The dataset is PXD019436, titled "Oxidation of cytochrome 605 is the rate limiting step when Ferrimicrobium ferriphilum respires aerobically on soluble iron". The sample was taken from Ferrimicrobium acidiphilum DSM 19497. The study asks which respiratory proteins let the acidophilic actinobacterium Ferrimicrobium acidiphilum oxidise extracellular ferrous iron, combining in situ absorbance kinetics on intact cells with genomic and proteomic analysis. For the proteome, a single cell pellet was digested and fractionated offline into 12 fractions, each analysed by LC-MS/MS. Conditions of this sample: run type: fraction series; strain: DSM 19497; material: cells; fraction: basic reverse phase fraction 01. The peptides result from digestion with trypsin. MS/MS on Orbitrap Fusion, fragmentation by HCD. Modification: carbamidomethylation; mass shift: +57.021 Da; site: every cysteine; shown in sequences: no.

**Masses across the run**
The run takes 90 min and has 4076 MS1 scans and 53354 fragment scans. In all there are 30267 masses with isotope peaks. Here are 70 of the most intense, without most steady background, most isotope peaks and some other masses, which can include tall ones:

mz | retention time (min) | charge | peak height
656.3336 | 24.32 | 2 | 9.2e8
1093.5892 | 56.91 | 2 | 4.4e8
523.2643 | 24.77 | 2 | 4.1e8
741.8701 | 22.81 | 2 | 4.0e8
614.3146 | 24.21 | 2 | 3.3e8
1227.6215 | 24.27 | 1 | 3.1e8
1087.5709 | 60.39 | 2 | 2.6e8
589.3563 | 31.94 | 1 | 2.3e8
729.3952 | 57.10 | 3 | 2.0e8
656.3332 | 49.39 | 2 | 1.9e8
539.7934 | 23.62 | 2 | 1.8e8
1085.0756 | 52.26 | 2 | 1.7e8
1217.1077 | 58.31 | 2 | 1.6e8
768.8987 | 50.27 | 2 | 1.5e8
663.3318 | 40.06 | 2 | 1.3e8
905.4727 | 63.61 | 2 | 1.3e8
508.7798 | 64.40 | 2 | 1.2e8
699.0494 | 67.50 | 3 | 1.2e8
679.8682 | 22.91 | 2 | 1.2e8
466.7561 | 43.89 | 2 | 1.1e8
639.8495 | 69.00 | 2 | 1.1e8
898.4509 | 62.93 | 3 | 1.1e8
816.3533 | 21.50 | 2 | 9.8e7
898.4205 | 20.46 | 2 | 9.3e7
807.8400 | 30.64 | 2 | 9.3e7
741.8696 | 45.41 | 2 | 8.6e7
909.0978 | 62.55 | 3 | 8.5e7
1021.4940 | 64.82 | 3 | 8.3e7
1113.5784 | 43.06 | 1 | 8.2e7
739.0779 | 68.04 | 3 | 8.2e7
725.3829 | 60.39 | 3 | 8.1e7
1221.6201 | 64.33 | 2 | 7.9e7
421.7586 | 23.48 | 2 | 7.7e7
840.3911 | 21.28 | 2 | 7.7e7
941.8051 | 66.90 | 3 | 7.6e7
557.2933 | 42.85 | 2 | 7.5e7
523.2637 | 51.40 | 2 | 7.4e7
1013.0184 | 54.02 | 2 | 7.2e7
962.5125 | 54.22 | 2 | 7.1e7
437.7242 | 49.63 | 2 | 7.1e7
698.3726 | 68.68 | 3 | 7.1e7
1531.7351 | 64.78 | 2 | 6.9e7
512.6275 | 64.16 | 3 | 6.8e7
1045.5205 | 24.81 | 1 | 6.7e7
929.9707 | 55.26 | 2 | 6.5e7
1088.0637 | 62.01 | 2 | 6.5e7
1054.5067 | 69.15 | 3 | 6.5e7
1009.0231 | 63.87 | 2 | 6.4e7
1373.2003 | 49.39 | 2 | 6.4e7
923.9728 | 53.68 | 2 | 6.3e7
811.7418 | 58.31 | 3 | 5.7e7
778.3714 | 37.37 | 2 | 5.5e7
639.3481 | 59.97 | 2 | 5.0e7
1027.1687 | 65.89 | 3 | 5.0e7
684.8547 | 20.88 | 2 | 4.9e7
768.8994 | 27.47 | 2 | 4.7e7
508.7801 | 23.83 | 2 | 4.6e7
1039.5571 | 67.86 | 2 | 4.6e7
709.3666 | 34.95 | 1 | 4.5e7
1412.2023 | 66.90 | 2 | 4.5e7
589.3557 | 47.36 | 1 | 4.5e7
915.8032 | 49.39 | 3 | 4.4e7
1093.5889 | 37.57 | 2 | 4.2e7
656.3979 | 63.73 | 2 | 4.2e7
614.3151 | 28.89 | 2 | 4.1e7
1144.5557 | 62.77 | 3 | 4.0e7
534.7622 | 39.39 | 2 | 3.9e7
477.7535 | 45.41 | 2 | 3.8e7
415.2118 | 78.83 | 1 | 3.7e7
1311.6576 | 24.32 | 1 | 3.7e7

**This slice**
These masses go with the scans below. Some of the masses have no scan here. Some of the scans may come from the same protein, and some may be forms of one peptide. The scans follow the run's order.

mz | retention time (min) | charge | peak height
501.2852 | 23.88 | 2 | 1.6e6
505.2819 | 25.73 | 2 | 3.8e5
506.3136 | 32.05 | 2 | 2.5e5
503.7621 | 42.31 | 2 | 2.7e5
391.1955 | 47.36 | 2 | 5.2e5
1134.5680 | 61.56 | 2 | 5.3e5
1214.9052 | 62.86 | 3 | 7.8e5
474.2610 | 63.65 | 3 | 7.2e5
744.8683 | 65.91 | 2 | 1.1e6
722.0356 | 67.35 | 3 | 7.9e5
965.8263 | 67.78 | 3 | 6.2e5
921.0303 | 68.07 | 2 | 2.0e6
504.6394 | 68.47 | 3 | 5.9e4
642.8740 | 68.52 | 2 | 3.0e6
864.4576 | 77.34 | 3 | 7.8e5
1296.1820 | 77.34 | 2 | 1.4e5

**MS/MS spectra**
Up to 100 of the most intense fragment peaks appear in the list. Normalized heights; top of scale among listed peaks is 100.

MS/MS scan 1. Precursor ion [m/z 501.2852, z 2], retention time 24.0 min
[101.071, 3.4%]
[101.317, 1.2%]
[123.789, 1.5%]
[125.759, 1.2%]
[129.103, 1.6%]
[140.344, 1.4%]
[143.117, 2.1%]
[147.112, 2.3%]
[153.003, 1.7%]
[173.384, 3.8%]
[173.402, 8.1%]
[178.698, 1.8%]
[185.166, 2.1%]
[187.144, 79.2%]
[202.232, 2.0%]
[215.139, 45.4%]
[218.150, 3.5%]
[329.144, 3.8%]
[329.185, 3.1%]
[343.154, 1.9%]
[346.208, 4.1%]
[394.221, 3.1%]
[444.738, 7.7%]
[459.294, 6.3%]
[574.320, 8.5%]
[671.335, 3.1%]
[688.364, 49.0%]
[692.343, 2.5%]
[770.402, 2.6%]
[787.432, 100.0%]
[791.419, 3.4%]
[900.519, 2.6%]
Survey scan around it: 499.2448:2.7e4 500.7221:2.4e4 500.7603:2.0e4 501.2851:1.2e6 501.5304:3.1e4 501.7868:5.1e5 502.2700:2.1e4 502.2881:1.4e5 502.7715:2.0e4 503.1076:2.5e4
Sequence: TLVNDLQAK
Confidence: very high
Source protein: Membrane transport protein mmpL8 (mmpL8, A0A0D8FY34)
Interpreted peaks: Q immonium 101.071, y1-H2O+ 129.103, y1+ 147.112, a2+ 187.144, b2+ 215.139, y2+ 218.150, internal VND 329.144, y3-NH3+ 329.185, y3+ 346.208, y7++ 394.221, y4+ 459.294, y5+ 574.320, y6-NH3+ 671.335, y6+ 688.364, y7-NH3+ 770.402, y7+ 787.432, y8+ 900.519

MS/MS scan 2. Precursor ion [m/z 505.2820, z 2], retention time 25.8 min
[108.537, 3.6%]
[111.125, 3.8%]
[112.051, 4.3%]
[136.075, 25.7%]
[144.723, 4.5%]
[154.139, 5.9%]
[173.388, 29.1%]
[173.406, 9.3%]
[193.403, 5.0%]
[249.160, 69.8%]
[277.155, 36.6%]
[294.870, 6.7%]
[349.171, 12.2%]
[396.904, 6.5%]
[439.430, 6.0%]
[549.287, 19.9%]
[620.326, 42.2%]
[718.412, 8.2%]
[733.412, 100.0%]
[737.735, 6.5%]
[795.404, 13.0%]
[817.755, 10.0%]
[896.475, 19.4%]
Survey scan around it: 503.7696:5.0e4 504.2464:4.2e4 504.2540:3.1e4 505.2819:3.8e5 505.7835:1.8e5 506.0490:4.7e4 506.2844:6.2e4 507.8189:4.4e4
Sequence: LYLATVSDK
Confidence: very high
Source protein: DNA-directed RNA polymerase subunit alpha (rpoA, A0A0D8FWV2)
Interpreted peaks: Y immonium 136.075, a2+ 249.160, b2+ 277.155, y3+ 349.171, y5+ 549.287, y6+ 620.326, y7+ 733.412, y8+ 896.475

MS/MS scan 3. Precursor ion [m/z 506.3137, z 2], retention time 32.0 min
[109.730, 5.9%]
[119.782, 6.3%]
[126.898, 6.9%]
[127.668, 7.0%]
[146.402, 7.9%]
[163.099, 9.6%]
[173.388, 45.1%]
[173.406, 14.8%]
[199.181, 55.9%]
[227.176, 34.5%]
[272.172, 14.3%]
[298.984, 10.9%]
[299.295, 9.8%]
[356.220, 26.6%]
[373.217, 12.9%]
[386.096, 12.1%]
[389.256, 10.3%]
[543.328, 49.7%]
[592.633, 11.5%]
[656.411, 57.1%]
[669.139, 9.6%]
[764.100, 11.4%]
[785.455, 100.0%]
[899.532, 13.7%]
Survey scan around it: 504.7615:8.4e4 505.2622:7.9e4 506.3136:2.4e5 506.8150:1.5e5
Sequence: LLELGITPR
Confidence: very high
Source protein: Dihydroxy-acid dehydratase (ilvD, A0A0D8FWM1)
Interpreted peaks: a2+ 199.181, b2+ 227.176, y2+ 272.172, b3+ 356.220, y3+ 373.217, y5+ 543.328, y6+ 656.411, y7+ 785.455

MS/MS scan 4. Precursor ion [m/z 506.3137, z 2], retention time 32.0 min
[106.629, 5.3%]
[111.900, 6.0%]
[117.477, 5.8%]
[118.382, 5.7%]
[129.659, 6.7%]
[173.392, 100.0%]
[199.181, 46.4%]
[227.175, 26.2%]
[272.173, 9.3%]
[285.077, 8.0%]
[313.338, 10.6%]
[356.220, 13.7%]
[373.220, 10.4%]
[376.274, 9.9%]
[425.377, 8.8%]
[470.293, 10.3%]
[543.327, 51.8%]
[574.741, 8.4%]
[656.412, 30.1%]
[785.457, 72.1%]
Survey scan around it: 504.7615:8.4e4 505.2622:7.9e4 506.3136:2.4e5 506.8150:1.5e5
The same precursor as scan 3 and at about the same time. Shared peaks include that scan's b2+, b3+, y2+, y3+, y5+, y6+ and y7+.
Sequence: LLELGITPR
Confidence: very high
Source protein: Dihydroxy-acid dehydratase (ilvD, A0A0D8FWM1)
Interpreted peaks: a2+ 199.181, b2+ 227.175, y2+ 272.173, b3+ 356.220, y3+ 373.220, y5+ 543.327, y6+ 656.412, y7+ 785.457

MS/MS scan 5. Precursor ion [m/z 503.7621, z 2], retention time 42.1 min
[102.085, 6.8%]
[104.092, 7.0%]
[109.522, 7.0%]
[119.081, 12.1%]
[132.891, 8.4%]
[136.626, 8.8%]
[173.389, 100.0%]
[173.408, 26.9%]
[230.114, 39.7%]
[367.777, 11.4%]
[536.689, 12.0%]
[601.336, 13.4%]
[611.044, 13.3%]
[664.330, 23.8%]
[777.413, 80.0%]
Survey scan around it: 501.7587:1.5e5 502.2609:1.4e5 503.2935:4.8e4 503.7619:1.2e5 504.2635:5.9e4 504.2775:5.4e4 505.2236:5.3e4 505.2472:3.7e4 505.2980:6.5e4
Sequence: TQLGSTASNK
Confidence: low
Source protein: FMN-binding domain protein (FEAC_11790, A0A0D8FUT5), if the peptide is right
Interpreted peaks: b2+ 230.114, y7+ 664.330, y8+ 777.413

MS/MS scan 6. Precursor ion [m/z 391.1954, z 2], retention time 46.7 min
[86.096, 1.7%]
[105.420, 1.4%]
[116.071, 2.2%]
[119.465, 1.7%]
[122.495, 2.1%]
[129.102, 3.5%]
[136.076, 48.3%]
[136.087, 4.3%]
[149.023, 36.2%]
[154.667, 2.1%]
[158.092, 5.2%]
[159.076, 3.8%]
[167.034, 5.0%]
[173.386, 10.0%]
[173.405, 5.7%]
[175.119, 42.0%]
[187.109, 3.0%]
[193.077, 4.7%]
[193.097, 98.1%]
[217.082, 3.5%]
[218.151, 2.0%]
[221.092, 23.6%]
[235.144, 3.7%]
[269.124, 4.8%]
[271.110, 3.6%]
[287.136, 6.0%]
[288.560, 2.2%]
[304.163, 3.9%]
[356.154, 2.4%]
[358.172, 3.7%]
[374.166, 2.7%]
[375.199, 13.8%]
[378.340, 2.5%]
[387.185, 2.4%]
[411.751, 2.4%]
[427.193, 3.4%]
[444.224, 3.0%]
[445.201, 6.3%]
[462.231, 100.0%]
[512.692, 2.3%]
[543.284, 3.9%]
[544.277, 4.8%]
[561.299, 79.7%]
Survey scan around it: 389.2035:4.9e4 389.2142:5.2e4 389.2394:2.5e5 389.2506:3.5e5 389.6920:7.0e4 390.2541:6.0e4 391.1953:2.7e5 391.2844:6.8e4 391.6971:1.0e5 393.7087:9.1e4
Sequence: GYVSAER
Confidence: very high
Source protein: DNA-directed RNA polymerase subunit alpha (rpoA, A0A0D8FWV2)
Interpreted peaks: Y immonium 136.076, y1-NH3+ 158.092, internal SA 159.076, y1+ 175.119, internal VS 187.109, a2+ 193.097, b2+ 221.092, y2-NH3+ 287.136, y2+ 304.163, y3-NH3+ 358.172, y3+ 375.199, internal VSAE 387.185, y4-H2O+ 444.224, y4-NH3+ 445.201, y4+ 462.231, y5-H2O+ 543.284, y5-NH3+ 544.277, y5+ 561.299

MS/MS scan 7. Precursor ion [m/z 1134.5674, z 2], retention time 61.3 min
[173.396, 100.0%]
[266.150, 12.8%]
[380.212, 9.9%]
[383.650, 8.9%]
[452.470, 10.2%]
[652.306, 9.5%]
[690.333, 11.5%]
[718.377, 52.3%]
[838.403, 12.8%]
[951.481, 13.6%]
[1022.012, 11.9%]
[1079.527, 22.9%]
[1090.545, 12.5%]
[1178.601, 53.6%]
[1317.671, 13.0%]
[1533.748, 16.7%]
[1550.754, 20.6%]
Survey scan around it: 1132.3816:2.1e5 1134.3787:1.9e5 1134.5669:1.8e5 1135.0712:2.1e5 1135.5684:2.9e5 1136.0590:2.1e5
Sequence: TIDGGAHWIQVPTSSPPASISF
Confidence: low
Source protein: Ycf48-like protein (hcf1363, A0A0D8FRF0), if the peptide is right
Interpreted peaks: internal PPA 266.150, b7+ 652.306, y7+ 718.377, b10+ 1079.527, y11+ 1090.545, b11+ 1178.601, y13+ 1317.671, b15-NH3+ 1533.748, b15+ 1550.754

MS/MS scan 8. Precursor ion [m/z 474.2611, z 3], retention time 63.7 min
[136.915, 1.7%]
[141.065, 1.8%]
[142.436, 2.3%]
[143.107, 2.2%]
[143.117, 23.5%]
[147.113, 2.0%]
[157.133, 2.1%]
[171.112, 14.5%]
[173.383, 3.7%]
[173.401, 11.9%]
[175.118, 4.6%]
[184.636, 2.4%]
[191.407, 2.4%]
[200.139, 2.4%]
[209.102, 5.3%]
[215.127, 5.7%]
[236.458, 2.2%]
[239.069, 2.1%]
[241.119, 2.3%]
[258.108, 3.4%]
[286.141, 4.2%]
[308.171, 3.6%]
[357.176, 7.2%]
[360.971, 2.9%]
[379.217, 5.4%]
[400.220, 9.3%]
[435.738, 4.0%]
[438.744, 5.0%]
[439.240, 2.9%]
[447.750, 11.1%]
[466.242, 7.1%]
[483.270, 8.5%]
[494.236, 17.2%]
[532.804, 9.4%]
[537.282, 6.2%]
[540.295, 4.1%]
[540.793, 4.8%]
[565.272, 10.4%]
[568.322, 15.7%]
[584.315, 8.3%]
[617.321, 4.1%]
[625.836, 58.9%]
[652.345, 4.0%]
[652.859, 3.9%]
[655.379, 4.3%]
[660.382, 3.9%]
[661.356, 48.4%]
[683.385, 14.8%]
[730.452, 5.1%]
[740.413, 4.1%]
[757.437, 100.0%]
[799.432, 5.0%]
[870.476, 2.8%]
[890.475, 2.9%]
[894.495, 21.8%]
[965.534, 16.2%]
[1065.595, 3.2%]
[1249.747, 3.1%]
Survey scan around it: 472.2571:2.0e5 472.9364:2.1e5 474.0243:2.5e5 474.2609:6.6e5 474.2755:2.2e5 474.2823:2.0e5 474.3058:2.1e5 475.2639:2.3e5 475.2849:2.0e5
Sequence: no confident match

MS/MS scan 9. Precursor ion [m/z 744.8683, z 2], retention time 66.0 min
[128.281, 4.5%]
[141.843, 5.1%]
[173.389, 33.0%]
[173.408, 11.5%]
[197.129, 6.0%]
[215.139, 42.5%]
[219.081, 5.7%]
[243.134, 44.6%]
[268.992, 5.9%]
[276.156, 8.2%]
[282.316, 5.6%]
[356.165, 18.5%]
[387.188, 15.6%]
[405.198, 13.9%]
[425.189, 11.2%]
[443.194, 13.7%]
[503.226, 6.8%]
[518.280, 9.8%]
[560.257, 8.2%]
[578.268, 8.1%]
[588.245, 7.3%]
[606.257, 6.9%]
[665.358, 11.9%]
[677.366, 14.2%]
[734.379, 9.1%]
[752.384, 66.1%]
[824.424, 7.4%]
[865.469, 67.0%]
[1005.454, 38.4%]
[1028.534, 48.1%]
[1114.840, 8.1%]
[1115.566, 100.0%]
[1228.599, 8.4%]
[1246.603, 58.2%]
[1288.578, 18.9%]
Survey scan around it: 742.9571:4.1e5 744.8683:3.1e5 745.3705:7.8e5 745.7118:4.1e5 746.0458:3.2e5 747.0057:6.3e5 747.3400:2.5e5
Sequence: ELMSYLSFLEEK
Confidence: very high
Source protein: Adenylosuccinate synthetase (purA, A0A0D8FY96)
Interpreted peaks: a2+ 215.139, internal MS 219.081, b2+ 243.134, y2+ 276.156, b3-H2O+ 356.165, y3-H2O+ 387.188, y3+ 405.198, b4-H2O+ 443.194, y4+ 518.280, b5-H2O+ 606.257, y5+ 665.358, y6-H2O+ 734.379, y6+ 752.384, y7+ 865.469, y8+ 1028.534, y9+ 1115.566, y10-H2O+ 1228.599, y10+ 1246.603

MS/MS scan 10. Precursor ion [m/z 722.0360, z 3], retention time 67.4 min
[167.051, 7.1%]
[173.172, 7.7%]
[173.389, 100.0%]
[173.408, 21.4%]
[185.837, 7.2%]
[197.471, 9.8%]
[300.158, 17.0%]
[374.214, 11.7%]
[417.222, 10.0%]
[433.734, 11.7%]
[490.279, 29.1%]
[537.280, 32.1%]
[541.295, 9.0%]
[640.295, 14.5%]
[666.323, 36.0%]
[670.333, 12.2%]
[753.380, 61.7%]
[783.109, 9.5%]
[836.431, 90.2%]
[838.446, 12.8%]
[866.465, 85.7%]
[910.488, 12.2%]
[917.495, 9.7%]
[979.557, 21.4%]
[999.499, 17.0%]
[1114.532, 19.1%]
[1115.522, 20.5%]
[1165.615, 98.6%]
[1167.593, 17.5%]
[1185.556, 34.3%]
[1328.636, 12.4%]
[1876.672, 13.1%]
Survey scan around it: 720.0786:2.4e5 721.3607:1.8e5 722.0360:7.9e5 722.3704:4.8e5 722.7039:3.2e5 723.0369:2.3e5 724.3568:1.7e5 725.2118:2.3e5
Sequence: LPVDAEQILADYLGEYAQR
Confidence: very high
Source protein: Adenylosuccinate synthetase (purA, A0A0D8FY96)
Interpreted peaks: internal LAD 300.158, y3+ 374.214, y4+ 537.280, internal PVDAEQ 640.295, y5+ 666.323, b7+ 753.380, y7+ 836.431, b8+ 866.465, b9+ 979.557, y8+ 999.499, y9+ 1114.532, b11+ 1165.615, y10+ 1185.556

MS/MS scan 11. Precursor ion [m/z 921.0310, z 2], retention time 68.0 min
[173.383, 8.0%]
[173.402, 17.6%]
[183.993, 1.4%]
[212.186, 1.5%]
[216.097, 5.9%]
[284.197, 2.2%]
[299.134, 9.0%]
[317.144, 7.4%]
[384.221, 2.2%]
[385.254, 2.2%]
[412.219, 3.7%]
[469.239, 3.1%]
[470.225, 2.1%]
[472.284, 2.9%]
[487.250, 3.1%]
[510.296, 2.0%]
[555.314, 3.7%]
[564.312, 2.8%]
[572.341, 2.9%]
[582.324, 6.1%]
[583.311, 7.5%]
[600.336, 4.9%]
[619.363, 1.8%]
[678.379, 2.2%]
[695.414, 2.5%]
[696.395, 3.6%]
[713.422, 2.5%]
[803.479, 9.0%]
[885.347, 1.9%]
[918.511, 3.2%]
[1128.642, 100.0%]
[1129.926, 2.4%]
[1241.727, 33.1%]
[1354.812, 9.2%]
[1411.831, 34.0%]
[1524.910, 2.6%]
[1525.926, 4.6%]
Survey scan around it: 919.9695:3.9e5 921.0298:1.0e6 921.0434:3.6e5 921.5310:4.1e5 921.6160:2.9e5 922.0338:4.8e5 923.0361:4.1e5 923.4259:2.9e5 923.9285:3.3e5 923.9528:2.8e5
Sequence: TNTIGIIPIDAIFSPIR
Confidence: very high
Source protein: DNA-directed RNA polymerase subunit alpha (rpoA, A0A0D8FWV2)
Interpreted peaks: b2+ 216.097, internal IGI 284.197, b3-H2O+ 299.134, b3+ 317.144, y3+ 385.254, b4-H2O+ 412.219, b5-H2O+ 469.239, b5-NH3+ 470.225, y4+ 472.284, b5+ 487.250, internal PIDAI 510.296, a6+ 572.341, b6-H2O+ 582.324, b6-NH3+ 583.311, b6+ 600.336, y5+ 619.363, b7-H2O+ 695.414, b7-NH3+ 696.395, b7+ 713.422, y7+ 803.479, y8+ 918.511, y10+ 1128.642, y11+ 1241.727, y12+ 1354.812, y13+ 1411.831, y14+ 1524.910, y14+ iso1 1525.926

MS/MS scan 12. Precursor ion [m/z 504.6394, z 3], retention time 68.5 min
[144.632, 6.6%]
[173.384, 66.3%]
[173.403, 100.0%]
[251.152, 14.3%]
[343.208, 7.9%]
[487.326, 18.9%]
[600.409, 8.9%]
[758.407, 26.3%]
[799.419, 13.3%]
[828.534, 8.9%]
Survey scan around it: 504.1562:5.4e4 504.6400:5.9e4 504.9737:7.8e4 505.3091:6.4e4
Sequence: VKEDVIDIILNLK
Confidence: high
Source protein: DNA-directed RNA polymerase subunit alpha (rpoA, A0A0D8FWV2)
Interpreted peaks: y4+ 487.326, y5+ 600.409, b7+ 799.419, y7+ 828.534

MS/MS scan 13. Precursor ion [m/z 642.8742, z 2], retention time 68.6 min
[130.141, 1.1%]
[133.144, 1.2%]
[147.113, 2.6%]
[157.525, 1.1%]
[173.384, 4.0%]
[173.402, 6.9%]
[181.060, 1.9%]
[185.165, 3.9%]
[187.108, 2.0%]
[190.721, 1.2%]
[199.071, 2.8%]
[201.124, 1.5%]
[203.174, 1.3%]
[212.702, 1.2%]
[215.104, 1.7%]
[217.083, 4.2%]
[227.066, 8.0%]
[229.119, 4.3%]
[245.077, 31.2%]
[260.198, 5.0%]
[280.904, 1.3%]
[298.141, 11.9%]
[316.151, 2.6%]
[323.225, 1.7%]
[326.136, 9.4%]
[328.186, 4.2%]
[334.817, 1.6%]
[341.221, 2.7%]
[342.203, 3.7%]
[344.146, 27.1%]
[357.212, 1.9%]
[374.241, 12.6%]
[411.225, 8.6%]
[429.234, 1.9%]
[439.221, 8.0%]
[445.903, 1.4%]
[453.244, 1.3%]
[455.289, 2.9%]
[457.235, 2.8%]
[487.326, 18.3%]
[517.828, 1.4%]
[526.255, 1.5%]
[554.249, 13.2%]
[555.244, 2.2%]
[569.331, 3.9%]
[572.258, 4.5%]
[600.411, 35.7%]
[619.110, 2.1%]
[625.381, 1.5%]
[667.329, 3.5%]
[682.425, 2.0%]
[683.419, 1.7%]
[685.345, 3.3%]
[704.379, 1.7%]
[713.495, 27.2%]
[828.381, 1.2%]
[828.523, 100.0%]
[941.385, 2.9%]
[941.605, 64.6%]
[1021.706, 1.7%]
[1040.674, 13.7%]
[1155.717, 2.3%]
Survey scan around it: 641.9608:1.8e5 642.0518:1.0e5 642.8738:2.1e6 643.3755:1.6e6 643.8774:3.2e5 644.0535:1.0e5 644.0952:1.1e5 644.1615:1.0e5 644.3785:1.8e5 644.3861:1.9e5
Relative to scan 12, the neutral mass is about 227.16 Da lighter. The peaks in common include that scan's y4+, y5+ and y7+. Moved by the same mass: that scan's b7+ to 572.258 (b5+ here).
Sequence: EDVIDIILNLK
Confidence: very high
Source protein: DNA-directed RNA polymerase subunit alpha (rpoA, A0A0D8FWV2)
Interpreted peaks: y1+ 147.113, internal DV-CO 187.108, internal ID-CO 201.124, internal DV 215.104, a2+ 217.083, b2-H2O+ 227.066, internal ID 229.119, b2+ 245.077, y2+ 260.198, a3+ 316.151, b3-H2O+ 326.136, internal DVI 328.186, internal ILN 341.221, internal IDI 342.203, b3+ 344.146, y3-NH3+ 357.212, y3+ 374.241, a4+ 429.234, b4-H2O+ 439.221, internal IDII 455.289, b4+ 457.235, y4+ 487.326, b5-H2O+ 554.249, b5+ 572.258, y5+ 600.411, b6-H2O+ 667.329, b6+ 685.345, y6+ 713.495, y7+ 828.523, y8+ 941.605, y9+ 1040.674

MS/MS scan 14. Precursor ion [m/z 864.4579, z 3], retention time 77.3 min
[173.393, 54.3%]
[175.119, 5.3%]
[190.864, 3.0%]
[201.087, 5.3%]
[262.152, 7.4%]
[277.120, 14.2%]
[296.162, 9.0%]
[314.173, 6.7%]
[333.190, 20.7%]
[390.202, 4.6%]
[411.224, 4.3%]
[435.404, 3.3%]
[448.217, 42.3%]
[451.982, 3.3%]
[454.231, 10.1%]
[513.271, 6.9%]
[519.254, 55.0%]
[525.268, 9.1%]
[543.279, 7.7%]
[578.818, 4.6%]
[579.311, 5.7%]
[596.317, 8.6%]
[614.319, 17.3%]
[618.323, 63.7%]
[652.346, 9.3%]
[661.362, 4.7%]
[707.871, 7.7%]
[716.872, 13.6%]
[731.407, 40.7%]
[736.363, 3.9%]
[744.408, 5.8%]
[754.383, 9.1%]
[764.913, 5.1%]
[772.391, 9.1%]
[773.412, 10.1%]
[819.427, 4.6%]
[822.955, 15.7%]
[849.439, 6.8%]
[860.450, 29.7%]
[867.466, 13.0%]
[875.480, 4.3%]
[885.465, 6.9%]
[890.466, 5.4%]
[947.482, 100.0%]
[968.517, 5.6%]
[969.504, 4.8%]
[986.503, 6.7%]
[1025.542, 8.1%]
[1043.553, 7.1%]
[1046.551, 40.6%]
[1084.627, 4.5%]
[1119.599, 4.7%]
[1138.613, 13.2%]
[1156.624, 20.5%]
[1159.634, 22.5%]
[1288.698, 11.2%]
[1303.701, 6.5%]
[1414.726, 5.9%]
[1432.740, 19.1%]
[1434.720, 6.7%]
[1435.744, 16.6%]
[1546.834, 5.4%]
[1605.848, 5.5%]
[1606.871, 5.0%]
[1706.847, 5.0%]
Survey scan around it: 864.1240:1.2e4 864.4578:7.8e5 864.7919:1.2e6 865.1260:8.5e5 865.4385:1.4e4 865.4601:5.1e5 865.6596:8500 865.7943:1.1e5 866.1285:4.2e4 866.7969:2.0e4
Sequence: EALASAAGTLTGIFELVSELVADASR
Confidence: very high
Source protein: DNA-directed RNA polymerase subunit alpha (rpoA, A0A0D8FWV2)
Interpreted peaks: y1+ 175.119, b2+ 201.087, y2+ 262.152, internal FE 277.120, b3-H2O+ 296.162, b3+ 314.173, y3+ 333.190, internal IFE 390.202, y4+ 448.217, b5-H2O+ 454.231, y5+ 519.254, b6-H2O+ 525.268, b6+ 543.279, b7+ 614.319, y6+ 618.323, y7+ 731.407, b9-H2O+ 754.383, b9+ 772.391, y8+ 860.450, b10-H2O+ 867.466, b10+ 885.465, y9+ 947.482, b11-H2O+ 968.517, y10+ 1046.551, b13-H2O+ 1138.613, b13+ 1156.624, y11+ 1159.634, b14+ 1303.701, b15-H2O+ 1414.726, b15+ 1432.740, y13+ 1435.744, y15+ 1605.848

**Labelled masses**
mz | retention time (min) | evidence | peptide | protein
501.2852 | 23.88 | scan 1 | TLVNDLQAK | mmpL8
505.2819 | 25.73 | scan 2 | LYLATVSDK | rpoA
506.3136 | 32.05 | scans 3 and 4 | LLELGITPR | ilvD
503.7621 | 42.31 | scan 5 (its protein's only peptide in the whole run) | TQLGSTASNK (uncertain) | FMN-binding domain protein (A0A0D8FUT5), if the peptide is right (rests on one peptide)
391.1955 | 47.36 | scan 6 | GYVSAER | rpoA
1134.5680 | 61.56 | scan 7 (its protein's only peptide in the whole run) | TIDGGAHWIQVPTSSPPASISF (uncertain) | Ycf48-like protein (A0A0D8FRF0), if the peptide is right (rests on one peptide)
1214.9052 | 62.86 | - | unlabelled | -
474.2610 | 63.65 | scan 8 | unlabelled | -
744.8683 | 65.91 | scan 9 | ELMSYLSFLEEK | purA
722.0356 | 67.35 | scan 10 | LPVDAEQILADYLGEYAQR | purA
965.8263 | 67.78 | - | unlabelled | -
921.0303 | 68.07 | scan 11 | TNTIGIIPIDAIFSPIR | rpoA
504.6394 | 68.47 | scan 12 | VKEDVIDIILNLK | rpoA
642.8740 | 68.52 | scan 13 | EDVIDIILNLK | rpoA
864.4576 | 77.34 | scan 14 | EALASAAGTLTGIFELVSELVADASR | rpoA
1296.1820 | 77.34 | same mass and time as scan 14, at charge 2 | EALASAAGTLTGIFELVSELVADASR | rpoA

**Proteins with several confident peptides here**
- Scans 2, 6, 11, 12, 13 and 14: 6 peptides of DNA-directed RNA polymerase subunit alpha (rpoA, A0A0D8FWV2). These scans cover residues 70-82, 124-132, 146-152, 156-172 and 206-231 of its 312 residues.
- Scans 9 and 10: 2 peptides of Adenylosuccinate synthetase (purA, A0A0D8FY96). These scans cover residues 178-196 and 393-404 of its 426 residues.